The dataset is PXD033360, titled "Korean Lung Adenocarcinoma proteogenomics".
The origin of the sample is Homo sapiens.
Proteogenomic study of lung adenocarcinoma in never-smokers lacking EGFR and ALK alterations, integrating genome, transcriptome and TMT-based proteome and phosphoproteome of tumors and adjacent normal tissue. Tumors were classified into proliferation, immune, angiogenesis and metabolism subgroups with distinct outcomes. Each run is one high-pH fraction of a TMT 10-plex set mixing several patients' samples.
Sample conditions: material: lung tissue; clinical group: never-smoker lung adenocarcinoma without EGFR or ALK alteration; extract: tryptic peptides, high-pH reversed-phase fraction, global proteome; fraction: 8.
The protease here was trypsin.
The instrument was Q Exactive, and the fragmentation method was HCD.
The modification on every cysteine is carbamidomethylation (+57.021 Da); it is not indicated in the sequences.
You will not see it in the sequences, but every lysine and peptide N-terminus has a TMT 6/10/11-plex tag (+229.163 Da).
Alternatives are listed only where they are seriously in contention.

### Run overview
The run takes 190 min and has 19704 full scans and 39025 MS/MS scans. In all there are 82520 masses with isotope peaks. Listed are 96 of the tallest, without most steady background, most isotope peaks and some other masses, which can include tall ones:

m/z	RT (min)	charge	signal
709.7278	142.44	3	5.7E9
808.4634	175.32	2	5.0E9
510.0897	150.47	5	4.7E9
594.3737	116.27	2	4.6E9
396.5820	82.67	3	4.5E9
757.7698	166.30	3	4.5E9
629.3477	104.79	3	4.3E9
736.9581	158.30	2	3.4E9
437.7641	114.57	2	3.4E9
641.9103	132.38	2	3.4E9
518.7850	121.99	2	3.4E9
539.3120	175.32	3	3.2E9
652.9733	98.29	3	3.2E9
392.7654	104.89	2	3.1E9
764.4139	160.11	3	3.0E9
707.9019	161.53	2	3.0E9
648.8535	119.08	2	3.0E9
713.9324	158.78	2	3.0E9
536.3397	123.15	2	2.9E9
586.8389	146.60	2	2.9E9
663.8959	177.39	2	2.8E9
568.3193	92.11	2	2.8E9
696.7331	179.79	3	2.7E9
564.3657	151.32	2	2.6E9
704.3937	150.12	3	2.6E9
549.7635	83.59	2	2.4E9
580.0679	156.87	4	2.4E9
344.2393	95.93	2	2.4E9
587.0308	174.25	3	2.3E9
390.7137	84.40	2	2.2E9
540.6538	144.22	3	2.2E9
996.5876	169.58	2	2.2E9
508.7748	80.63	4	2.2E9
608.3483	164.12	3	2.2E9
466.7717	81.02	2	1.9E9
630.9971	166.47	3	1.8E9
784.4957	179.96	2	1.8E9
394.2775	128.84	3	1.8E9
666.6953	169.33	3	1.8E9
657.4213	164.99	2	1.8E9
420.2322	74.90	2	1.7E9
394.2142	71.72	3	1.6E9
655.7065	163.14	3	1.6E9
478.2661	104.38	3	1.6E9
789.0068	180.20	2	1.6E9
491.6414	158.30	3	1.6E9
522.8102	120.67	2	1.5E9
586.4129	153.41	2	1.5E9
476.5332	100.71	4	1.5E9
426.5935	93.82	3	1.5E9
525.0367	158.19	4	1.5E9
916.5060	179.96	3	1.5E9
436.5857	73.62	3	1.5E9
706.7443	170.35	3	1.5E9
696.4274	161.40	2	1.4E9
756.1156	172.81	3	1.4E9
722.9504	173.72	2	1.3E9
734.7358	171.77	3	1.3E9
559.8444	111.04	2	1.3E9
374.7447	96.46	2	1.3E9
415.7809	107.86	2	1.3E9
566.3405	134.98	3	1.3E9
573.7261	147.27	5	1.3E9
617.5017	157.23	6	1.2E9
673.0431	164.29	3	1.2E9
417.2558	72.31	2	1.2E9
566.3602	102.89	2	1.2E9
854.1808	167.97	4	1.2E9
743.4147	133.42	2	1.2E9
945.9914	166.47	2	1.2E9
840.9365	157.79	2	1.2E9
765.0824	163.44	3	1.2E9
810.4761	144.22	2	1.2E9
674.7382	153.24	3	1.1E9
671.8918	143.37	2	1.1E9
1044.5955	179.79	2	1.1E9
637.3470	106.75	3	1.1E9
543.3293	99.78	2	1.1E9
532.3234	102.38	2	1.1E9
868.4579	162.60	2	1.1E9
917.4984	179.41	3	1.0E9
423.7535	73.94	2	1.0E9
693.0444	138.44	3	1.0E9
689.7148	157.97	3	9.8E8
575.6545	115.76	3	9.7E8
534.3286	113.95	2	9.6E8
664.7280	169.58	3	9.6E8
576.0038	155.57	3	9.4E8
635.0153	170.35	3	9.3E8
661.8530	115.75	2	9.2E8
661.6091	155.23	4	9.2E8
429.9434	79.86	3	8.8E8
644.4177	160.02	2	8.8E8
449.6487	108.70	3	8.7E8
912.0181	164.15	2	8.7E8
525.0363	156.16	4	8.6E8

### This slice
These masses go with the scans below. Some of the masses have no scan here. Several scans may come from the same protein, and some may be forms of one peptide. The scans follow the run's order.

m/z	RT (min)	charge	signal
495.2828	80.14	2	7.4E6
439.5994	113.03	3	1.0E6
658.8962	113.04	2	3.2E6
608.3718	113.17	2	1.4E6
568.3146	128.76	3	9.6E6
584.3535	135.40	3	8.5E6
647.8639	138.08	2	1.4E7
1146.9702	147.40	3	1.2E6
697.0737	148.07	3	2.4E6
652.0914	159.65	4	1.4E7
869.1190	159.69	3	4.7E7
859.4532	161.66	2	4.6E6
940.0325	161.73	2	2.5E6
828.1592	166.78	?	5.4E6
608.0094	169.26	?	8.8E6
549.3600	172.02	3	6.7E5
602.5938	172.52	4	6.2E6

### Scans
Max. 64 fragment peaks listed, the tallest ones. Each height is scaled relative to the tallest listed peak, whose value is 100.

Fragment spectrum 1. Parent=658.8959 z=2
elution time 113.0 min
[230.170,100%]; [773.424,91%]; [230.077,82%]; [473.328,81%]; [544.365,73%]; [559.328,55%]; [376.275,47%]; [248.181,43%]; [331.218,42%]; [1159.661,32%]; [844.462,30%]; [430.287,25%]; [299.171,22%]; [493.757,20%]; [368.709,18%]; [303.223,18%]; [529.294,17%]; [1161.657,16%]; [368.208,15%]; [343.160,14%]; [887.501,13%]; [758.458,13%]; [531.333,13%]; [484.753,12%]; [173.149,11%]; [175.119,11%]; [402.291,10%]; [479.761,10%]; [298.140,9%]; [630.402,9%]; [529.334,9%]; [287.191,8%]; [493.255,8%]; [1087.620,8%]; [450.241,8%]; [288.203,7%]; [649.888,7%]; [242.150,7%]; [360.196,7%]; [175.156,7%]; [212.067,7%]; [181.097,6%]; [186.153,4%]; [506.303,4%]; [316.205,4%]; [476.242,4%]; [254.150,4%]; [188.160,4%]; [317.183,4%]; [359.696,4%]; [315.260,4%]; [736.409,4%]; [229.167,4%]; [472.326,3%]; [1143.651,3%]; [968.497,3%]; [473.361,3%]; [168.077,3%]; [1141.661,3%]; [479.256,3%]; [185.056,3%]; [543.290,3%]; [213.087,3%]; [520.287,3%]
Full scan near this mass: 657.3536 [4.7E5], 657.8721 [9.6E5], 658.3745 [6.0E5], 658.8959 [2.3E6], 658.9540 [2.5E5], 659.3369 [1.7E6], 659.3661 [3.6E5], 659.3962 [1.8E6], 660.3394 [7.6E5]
Peak labels: intact tag (230.170), a1 (303.223), b1 (331.218), y1 (376.275), a2 (402.291), b2 (430.287), y2 (473.328), a3 (531.333), y3 (544.365), b3 (559.328), precursor-H2O++ (649.888), y5 (758.458), b5 (773.424), b6 (844.462), y6 (887.501)
Putative peptide: TVEVDAPK
Confidence in the match: almost certain
From: Keratin, type I cytoskeletal 18 (KRT18, P05783) (or a close relative)

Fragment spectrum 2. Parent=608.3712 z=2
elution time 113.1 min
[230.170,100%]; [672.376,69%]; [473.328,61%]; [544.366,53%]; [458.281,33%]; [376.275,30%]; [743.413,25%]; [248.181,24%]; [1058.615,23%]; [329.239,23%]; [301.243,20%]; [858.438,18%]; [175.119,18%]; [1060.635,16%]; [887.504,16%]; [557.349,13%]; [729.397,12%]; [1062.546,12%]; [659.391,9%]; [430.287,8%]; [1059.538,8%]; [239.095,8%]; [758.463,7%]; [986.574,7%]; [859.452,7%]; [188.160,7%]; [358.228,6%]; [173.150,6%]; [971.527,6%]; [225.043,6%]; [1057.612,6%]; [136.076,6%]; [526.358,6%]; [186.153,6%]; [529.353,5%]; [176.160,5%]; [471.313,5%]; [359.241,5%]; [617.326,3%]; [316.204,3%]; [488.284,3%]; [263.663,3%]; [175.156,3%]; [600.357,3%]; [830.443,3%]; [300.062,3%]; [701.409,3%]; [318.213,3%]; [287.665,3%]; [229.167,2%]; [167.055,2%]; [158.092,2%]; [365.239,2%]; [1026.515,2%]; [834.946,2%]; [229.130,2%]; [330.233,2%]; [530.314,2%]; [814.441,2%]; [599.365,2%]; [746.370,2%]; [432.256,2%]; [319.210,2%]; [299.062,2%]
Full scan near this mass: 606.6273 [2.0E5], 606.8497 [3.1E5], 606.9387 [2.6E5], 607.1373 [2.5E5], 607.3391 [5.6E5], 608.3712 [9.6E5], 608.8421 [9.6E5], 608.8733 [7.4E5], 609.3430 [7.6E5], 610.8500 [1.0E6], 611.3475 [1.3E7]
Against scan 1, this peptide measures about 101.05 Da lighter. Recurring here: that scan's y1, y2, y3, y5 and y6. Moved by the same mass: scan 1's b2 to 329.239 (b1 here), b3 to 458.281 (b2 here), b5 to 672.376 (b4 here), b6 to 743.413 (b5 here).
Peak labels: intact tag (230.170), a1 (301.243), b1 (329.239), y1 (376.275), a2 (430.287), b2 (458.281), y2 (473.328), y3-H2O (526.358), a3 (529.353), y3 (544.366), b3 (557.349), precursor-H2O++ (599.365), y4 (659.391), b4 (672.376), b5 (743.413), y5 (758.463), y6 (887.504)
Putative peptide: VEVDAPK
Confidence in the match: almost certain
From: Keratin, type I cytoskeletal 18 (KRT18, P05783) (or a close relative)

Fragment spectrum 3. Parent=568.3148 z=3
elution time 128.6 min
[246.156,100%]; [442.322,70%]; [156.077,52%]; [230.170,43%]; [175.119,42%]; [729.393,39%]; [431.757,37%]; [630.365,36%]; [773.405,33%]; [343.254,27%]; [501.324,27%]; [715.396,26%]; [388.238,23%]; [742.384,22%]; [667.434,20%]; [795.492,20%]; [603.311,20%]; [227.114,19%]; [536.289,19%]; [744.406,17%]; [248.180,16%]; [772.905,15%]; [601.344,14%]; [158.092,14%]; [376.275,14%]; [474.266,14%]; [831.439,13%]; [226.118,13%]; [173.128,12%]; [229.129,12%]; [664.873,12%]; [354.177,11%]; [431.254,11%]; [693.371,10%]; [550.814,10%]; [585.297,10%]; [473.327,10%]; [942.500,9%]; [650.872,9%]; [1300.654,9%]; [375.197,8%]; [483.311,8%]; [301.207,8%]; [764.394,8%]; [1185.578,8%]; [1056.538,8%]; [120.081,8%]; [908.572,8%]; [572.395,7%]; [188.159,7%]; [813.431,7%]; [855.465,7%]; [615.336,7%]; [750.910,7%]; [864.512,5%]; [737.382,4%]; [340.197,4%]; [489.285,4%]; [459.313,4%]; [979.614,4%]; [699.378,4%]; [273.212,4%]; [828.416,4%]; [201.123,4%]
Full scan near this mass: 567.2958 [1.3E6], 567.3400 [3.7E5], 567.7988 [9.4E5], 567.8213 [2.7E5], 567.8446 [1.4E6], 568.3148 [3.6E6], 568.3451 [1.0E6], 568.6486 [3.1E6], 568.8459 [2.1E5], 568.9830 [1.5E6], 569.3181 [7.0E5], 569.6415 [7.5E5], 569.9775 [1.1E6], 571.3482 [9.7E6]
Peak labels: y1-NH3 (158.092), internal-SL-CO (173.128), y1 (175.119), internal-SL (201.123), y2-NH3 (229.129), intact tag (230.170), y2 (246.156), a1 (273.212), b1 (301.207), y3 (375.197), b2 (388.238), a3 (473.327), y4 (474.266), b3-H2O (483.311), b3 (501.324), b8++ (550.814), y5-H2O (585.297), y5 (603.311), b9++ (615.336), b4 (630.365), b10++ (664.873), b11++ (729.393), y6-NH3 (742.384), b5 (744.406), b6-H2O (813.431), b6 (831.439), y7-NH3 (855.465), y8-NH3 (942.500), y9-NH3 (1056.538), y10-NH3 (1185.578)
Putative peptide: ASLENSLREVEAR
Confidence in the match: almost certain
From: Keratin, type I cytoskeletal 18 (KRT18, P05783) (or a close relative)
Likely co-fragmented peptide: LVPQQLAH, charge 2, m/z 567.85; its peaks: y1 (156.077), y2 (227.114), y3 (340.197), b2 (442.322), b4 (667.434), y6 (693.371), b5 (795.492), b6 (908.572), b7 (979.614)

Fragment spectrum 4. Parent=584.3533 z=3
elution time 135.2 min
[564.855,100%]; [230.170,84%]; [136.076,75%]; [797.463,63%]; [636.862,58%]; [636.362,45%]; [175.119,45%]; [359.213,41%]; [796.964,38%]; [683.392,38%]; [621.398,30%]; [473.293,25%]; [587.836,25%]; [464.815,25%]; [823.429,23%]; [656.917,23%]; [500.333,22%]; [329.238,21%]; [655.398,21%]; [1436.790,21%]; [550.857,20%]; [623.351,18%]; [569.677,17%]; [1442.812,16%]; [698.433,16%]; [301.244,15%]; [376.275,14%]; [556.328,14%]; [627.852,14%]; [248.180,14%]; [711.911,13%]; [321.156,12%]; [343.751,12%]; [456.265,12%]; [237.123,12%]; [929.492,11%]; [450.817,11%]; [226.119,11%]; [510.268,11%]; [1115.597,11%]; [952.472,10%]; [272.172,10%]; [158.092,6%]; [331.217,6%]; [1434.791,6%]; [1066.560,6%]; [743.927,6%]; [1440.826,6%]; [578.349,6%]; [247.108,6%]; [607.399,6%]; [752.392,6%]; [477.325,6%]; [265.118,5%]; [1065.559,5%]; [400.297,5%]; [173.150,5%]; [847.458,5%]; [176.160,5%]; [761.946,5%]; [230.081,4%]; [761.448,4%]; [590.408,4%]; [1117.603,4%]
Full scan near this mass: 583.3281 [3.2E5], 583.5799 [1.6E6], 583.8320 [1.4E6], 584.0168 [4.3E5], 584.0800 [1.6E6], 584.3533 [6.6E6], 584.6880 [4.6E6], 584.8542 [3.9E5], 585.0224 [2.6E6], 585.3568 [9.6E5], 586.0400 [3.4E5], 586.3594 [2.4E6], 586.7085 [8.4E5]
Peak labels: Y immonium (136.076), y1-NH3 (158.092), y1 (175.119), intact tag (230.170), internal-TY-CO (237.123), internal-TY-H2O (247.108), internal-TY (265.118), a1 (301.244), y2-NH3 (321.156), b1 (329.238), b2++ (343.751), b3++ (400.297), b4++ (464.815), b5++ (500.333), y4 (510.268), b6++ (564.855), precursor-H2O+++ (578.349), b7++ (621.398), y5 (623.351), b8++ (656.917), b9-H2O++ (698.433), y10++ (711.911), y6 (752.392), y7 (823.429), y8 (952.472), y9 (1065.559), y9 isotope (1066.560)
Putative peptide: VKLEAEIATYR
Confidence in the match: almost certain
From: Keratin, type I cytoskeletal 18 (KRT18, P05783) (or a close relative)

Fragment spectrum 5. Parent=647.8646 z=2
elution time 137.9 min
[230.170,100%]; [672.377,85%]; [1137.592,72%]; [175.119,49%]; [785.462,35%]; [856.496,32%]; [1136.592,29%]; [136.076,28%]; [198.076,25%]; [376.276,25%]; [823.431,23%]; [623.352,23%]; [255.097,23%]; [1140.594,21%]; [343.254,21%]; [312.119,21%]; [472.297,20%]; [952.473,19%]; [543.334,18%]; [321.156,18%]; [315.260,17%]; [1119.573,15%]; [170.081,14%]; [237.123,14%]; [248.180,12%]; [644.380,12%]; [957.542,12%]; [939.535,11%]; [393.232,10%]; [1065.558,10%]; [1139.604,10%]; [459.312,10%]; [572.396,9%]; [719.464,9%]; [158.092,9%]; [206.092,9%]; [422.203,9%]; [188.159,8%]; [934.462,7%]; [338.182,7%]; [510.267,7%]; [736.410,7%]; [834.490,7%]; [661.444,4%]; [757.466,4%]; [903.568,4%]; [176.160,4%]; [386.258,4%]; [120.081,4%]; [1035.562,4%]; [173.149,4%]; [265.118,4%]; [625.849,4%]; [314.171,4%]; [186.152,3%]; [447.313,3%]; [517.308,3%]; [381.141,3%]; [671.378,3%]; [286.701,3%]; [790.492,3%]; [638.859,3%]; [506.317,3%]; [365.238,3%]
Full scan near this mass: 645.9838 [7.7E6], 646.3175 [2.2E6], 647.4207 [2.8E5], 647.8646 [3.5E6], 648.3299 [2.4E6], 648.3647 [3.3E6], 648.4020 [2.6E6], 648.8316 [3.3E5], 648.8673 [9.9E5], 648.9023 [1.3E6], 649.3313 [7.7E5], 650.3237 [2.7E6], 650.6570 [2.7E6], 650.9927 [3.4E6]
Against scan 4, the neutral mass is about 456.32 Da lighter. The peaks in common include that scan's y1, y4, y5, y7 and y8.
Peak labels: Y immonium (136.076), y1-NH3 (158.092), y1 (175.119), intact tag (230.170), internal-TY-CO (237.123), internal-TY (265.118), internal-AEI (314.171), a1 (315.260), y2-NH3 (321.156), y2 (338.182), b1 (343.254), y3-NH3 (422.203), b2 (472.297), y4 (510.267), b3 (543.334), y5 (623.352), precursor-H2O++ (638.859), a4 (644.380), b4 (672.377), a5 (757.466), b5 (785.462), y7 (823.431), b6 (856.496), y8-H2O (934.462), b7-H2O (939.535), y8 (952.473), b7 (957.542)
Putative peptide: LEAEIATYR
Confidence in the match: almost certain
From: Keratin, type I cytoskeletal 18 (KRT18, P05783) (or a close relative)
Likely co-fragmented peptide: YIETLAK, charge 2, m/z 648.40; its peaks: y1 (376.276), y2 (447.313), b2 (506.317), y4 (661.444), b4 (736.410), y5 (790.492), y6 (903.568)

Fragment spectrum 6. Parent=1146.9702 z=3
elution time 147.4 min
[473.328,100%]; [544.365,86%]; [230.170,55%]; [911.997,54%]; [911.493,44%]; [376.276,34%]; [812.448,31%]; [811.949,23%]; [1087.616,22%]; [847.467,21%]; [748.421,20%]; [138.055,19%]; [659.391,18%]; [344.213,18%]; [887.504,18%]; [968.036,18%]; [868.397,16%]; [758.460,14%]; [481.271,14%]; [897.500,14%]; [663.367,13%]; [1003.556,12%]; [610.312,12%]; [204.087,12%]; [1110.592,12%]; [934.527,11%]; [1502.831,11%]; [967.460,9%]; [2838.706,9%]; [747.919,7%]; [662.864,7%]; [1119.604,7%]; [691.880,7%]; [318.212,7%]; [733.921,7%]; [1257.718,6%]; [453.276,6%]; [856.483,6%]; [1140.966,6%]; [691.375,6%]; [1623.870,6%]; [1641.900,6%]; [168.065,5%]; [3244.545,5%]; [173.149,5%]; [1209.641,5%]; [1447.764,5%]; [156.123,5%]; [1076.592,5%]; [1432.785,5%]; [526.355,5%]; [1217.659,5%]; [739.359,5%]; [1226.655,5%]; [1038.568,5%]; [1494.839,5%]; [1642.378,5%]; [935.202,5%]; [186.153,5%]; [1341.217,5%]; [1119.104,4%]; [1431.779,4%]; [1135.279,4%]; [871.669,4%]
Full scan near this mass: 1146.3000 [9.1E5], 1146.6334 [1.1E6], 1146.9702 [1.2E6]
Peak labels: intact tag (230.170), b1 (344.213), y1 (376.276), a2 (453.276), y2 (473.328), b2 (481.271), y3-H2O (526.355), y3 (544.365), b3 (610.312), y4 (659.391), b7++ (662.864), b7++ isotope (663.367), b8++ (691.375), b8++ isotope (691.880), b4 (739.359), b9++ (747.919), b9++ isotope (748.421), y5 (758.460), b10++ (811.949), b10++ isotope (812.448), b11++ (847.467), b5 (868.397), y6 (887.504), b12++ (911.493), b12++ isotope (911.997), b6 (967.460), b13++ (968.036), b14++ (1003.556), b15-NH3++ (1038.568), y8 (1087.616), b17-NH3++ (1110.592), b17++ (1119.104), b17++ isotope (1119.604), b19-NH3++ (1217.659), y10 (1257.718), y12 (1431.779), y12 isotope (1432.785), b9 (1494.839), y13 (1502.831)
Putative peptide: NHEEEVKGLQAQIASSGLTVEVDAPK picked at isotope +2
Confidence in the match: almost certain
From: Keratin, type I cytoskeletal 18 (KRT18, P05783) (or a close relative)

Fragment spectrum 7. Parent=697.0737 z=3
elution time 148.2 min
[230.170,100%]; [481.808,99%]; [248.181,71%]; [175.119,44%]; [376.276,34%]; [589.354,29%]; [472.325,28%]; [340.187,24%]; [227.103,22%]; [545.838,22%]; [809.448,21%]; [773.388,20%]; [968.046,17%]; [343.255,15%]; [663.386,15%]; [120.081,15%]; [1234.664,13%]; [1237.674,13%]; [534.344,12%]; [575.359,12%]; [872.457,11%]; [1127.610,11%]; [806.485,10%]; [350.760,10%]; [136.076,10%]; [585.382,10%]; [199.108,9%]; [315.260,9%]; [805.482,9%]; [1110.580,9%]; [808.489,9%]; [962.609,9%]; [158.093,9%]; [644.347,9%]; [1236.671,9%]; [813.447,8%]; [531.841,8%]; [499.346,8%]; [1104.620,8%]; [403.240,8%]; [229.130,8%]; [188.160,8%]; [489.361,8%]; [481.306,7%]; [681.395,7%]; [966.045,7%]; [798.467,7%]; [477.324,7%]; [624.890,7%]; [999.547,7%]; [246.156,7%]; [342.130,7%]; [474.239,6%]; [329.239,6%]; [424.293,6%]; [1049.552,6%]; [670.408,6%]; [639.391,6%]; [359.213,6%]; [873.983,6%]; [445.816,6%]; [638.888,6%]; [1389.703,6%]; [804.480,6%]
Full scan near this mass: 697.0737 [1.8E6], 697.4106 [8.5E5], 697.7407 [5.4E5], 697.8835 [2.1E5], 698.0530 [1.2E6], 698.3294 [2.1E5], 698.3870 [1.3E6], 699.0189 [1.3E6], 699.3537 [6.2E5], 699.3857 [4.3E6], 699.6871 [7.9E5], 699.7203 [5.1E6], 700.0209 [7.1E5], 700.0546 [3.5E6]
Peak labels: F immonium (120.081), y1-NH3 (158.093), y1 (175.119), internal-PE-CO (199.108), internal-PE (227.103), y2-NH3 (229.130), intact tag (230.170), y2 (246.156), a1 (315.260), internal-PEI (340.187), internal-DPE (342.130), b1 (343.255), b2++ (350.760), b3++ (424.293), y4 (472.325), b4++ (481.808), b5++ (545.838), b6++ (589.354), b7++ (638.888), b7++ isotope (639.391), y6-NH3 (681.395), b10++ (809.448), y7 (813.447), y13++ (873.983), b4 (962.609), y9 (999.547), y10-NH3 (1110.580), y10 (1127.610), y12 (1389.703)
Putative peptide: IKFDQSVDPEIIAR
Confidence in the match: almost certain
From: ATP-dependent zinc metalloprotease YME1L1 (YME1L1, Q96TA2)

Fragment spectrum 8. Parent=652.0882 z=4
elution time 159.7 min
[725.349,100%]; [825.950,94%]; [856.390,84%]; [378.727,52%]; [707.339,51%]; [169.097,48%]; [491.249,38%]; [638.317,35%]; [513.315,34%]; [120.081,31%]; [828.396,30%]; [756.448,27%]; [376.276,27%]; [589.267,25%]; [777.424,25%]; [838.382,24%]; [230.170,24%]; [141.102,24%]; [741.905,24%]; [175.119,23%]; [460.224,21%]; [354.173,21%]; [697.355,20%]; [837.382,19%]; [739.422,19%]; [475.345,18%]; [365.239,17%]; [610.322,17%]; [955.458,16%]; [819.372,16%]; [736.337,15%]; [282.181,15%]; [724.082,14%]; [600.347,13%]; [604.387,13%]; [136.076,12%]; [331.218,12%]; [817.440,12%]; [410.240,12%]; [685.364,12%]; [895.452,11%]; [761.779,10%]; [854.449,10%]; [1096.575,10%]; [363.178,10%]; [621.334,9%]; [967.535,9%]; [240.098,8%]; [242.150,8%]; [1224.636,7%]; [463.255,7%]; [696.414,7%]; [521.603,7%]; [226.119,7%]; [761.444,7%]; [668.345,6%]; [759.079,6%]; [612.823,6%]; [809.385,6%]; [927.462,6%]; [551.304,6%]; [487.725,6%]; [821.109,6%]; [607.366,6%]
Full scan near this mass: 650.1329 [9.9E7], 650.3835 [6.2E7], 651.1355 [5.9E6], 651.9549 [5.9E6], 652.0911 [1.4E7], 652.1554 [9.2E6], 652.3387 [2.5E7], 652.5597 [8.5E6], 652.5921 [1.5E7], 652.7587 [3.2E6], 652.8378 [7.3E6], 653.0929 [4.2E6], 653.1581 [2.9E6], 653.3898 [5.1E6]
Peak labels: F immonium (120.081), internal-PA-CO (141.102), internal-PA (169.097), y1 (175.119), internal-PQ (226.119), intact tag (230.170), internal-LQ (242.150), internal-PAL (282.181), b1 (331.218), y6++ (378.727), internal-PALQ (410.240), a2 (463.255), b2 (491.249), y4 (513.315), a3 (610.322), y10-NH3++ (612.823), y10++ (621.334), b3 (638.317), y11++ (685.364), a4 (697.355), b4-H2O (707.339), b4 (725.349), y6-NH3 (739.422), y12++ (741.905), y6 (756.448), y13++ (777.424), y14-NH3++ (817.440), y14++ (825.950), a5 (828.396), b5-H2O (838.382), y7-NH3 (854.449), b5 (856.390), a6 (927.462), b6 (955.458), y8-NH3 (967.535), y9-NH3 (1096.575), y10-NH3 (1224.636)
Putative peptide: TCFSMVPALQQELDSRPQLR
Confidence in the match: almost certain
From: Isochorismatase domain-containing protein 2 (ISOC2, Q96AB3)

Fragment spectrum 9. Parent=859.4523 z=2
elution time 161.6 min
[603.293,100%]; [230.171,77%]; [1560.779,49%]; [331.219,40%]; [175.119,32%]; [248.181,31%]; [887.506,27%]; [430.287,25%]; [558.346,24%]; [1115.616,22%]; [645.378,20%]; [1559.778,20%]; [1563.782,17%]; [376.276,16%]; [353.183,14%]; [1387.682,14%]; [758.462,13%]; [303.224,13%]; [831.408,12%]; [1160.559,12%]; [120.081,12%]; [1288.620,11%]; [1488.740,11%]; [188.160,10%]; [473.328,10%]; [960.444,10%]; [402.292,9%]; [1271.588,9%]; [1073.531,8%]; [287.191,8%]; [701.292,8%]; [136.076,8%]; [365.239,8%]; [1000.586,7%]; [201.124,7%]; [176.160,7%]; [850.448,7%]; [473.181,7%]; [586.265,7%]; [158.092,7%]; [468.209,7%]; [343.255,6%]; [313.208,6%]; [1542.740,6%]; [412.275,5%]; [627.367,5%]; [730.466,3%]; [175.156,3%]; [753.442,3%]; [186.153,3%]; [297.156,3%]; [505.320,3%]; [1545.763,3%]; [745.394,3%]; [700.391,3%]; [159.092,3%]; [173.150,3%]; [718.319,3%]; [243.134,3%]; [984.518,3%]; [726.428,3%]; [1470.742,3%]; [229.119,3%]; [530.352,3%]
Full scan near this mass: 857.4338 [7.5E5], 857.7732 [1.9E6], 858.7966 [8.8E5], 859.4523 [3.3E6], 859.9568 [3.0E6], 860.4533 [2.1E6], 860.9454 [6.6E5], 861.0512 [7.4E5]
Peak labels: y1-NH3 (158.092), y1 (175.119), internal-SL (201.124), internal-ID (229.119), intact tag (230.171), internal-LE (243.134), a1 (303.224), b1 (331.219), a2 (402.292), b2-H2O (412.275), b2 (430.287), y4-NH3 (473.181), a3 (530.352), b3 (558.346), y5-NH3 (586.265), y5 (603.293), b4-H2O (627.367), b4 (645.378), y6-NH3 (701.292), y6 (718.319), a5 (730.466), b5 (758.462), y7 (831.408), precursor-H2O++ (850.448), b6 (887.506), y8 (960.444), b7 (1000.586), y9 (1073.531), b8 (1115.616), y10 (1160.559), y11-NH3 (1271.588), y11 (1288.620), y12 (1387.682)
Putative peptide: TVQSLEIDLD[Dehydrated]SMR
Confidence in the match: about even
Not ruled out: TVQSLEIDLDS[Dehydrated]MR, less likely
From: Keratin, type I cytoskeletal 18 (KRT18, P05783) (or a close relative)

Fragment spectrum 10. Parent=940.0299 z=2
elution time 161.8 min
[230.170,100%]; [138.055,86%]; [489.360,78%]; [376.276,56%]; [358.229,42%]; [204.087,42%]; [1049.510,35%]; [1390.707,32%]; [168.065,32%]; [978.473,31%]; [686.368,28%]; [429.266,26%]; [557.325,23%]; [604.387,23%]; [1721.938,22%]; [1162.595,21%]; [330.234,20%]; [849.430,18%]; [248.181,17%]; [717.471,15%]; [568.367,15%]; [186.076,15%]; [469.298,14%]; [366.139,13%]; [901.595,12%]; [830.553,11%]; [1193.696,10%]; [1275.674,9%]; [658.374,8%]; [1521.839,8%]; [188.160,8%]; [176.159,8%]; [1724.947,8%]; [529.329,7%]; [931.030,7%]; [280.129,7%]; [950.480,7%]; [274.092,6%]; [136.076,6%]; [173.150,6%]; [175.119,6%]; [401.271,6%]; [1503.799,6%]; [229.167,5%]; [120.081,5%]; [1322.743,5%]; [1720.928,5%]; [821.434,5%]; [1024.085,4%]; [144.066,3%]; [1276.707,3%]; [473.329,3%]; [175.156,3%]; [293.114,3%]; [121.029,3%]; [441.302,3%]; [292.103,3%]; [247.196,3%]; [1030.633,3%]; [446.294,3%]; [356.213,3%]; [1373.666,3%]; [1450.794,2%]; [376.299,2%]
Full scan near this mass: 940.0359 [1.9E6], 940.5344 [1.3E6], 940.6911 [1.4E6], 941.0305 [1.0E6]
Peak labels: Y immonium (136.076), intact tag (230.170), internal-EY (293.114), a1 (330.234), b1 (358.229), y1 (376.276), a2 (401.271), b2 (429.266), y2 (489.360), a3 (529.329), b3 (557.325), y3 (604.387), a4 (658.374), b4 (686.368), y4 (717.471), a5 (821.434), y5 (830.553), b5 (849.430), y6 (901.595), precursor-H2O++ (931.030), a6 (950.480), b6 (978.473), y7 (1030.633), b7 (1049.510), b8 (1162.595), y8 (1193.696), b9 (1275.674), y9 (1322.743), b10 (1390.707), y10 (1450.794), b11 (1503.799), y11 (1521.839)
Putative peptide: QAQEYEALLN[Deamidated]IK
Confidence in the match: almost certain
From: Keratin, type I cytoskeletal 18 (KRT18, P05783) (or a close relative)

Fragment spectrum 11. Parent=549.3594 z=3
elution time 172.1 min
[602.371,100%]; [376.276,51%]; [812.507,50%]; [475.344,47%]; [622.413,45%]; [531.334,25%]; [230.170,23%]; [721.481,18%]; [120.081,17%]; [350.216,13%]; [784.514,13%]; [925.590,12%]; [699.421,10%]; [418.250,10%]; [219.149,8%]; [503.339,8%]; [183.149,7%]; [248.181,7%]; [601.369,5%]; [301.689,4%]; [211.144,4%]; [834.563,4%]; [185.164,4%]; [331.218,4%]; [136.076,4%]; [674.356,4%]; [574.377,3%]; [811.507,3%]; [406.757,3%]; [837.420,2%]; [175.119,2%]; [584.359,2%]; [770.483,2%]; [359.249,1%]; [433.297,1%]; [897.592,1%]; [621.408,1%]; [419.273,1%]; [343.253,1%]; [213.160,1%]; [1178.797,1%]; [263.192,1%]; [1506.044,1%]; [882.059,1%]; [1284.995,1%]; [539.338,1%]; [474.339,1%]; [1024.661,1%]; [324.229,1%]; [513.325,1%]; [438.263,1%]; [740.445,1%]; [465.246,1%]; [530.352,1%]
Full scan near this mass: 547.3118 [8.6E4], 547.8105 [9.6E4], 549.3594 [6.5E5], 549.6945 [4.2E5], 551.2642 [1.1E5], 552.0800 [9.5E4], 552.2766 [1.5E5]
Peak labels: F immonium (120.081), internal-PI-CO (183.149), internal-IV-CO (185.164), internal-PI (211.144), internal-IV (213.160), intact tag (230.170), internal-PII (324.229), b1 (331.218), y1-NH3 (359.249), y1 (376.276), b2 (418.250), y2 (475.344), a3 (503.339), b3-H2O (513.325), b3 (531.334), a4 (574.377), b4-H2O (584.359), b4 (602.371), y3 (622.413), b5 (699.421), y4 (721.481), a6 (784.514), b6 (812.507), y5 (834.563), a7 (897.592), b7 (925.590), b8 (1024.661)
Putative peptide: TSLAPIIVFVK
Confidence in the match: almost certain
From: Voltage-dependent L-type calcium channel subunit beta-3 (CACNB3, P54284)

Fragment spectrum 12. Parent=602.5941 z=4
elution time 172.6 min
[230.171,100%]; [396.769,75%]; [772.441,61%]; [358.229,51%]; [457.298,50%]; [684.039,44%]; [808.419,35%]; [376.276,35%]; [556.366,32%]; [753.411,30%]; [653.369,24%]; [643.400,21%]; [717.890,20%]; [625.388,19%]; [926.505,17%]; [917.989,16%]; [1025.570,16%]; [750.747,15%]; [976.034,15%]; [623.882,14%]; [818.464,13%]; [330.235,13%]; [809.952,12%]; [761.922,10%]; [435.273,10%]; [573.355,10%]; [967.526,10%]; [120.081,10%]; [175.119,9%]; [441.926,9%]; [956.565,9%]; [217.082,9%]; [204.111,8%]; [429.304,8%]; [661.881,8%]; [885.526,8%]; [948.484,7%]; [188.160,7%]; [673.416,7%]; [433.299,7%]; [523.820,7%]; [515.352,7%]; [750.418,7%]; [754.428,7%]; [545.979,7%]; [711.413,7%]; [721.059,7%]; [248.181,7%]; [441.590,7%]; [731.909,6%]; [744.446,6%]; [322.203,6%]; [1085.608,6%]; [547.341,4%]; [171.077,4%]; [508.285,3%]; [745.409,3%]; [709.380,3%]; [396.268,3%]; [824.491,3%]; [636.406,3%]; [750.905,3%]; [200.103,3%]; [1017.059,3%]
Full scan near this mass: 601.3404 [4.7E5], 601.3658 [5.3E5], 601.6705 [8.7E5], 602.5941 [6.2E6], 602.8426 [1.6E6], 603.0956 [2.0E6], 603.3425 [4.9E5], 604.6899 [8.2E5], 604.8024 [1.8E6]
Peak labels: F immonium (120.081), internal-SE (217.082), intact tag (230.171), a1 (330.235), b1 (358.229), y1 (376.276), y4++ (396.769), a2 (429.304), y8+++ (441.590), y8+++ isotope (441.926), b2 (457.298), y10+++ (508.285), y2-NH3 (515.352), y6-NH3++ (523.820), y11+++ (545.979), b3 (556.366), y7-NH3++ (573.355), b4-H2O (625.388), b4 (643.400), y8-NH3++ (653.369), y8++ (661.881), y9-NH3++ (717.890), a5 (744.446), b11++ (750.905), y10-NH3++ (753.411), b5-H2O (754.428), y10++ (761.922), b5 (772.441), b12++ (808.419), y11-NH3++ (809.952), y11++ (818.464), b6 (885.526), y13-NH3++ (917.989), y13++ (926.505), b7 (956.565), y14-NH3++ (967.526), y14++ (976.034), y15-NH3++ (1017.059), y15++ (1025.570), b8 (1085.608)
Putative peptide: QVVSELAECVRDFLRK
Confidence in the match: almost certain
From: Gem-associated protein 4 (GEMIN4, P57678)

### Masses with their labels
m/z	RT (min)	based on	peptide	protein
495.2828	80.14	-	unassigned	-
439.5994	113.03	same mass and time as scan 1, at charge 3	TVEVDAPK	KRT18 (or a close relative)
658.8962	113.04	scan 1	TVEVDAPK	KRT18 (or a close relative)
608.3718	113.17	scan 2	VEVDAPK	KRT18 (or a close relative)
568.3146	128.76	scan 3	ASLENSLREVEAR	KRT18 (or a close relative)
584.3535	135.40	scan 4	VKLEAEIATYR	KRT18 (or a close relative)
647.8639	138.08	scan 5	LEAEIATYR	KRT18 (or a close relative)
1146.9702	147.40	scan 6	NHEEEVKGLQAQIASSGLTVEVDAPK picked at isotope +2	KRT18 (or a close relative)
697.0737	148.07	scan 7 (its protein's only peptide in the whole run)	IKFDQSVDPEIIAR	YME1L1 (rests on one peptide)
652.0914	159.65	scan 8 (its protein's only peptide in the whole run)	TCFSMVPALQQELDSRPQLR	ISOC2 (rests on one peptide)
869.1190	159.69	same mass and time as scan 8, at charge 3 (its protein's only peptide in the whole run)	TCFSMVPALQQELDSRPQLR	ISOC2 (rests on one peptide)
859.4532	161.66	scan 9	TVQSLEIDLD[Dehydrated]SMR (site uncertain)	KRT18 (or a close relative)
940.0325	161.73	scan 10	QAQEYEALLN[Deamidated]IK	KRT18 (or a close relative)
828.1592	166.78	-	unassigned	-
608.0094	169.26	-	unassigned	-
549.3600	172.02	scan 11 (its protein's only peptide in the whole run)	TSLAPIIVFVK	CACNB3 (rests on one peptide)
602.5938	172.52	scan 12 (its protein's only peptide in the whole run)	QVVSELAECVRDFLRK	GEMIN4 (rests on one peptide)

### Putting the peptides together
- Scans 1, 2, 3, 4, 5, 6, 9 and 10: 8 peptides of Keratin, type I cytoskeletal 18 (KRT18, P05783). These scans cover residues 216-241, 302-314, 318-330 and 359-381 of its 430 residues.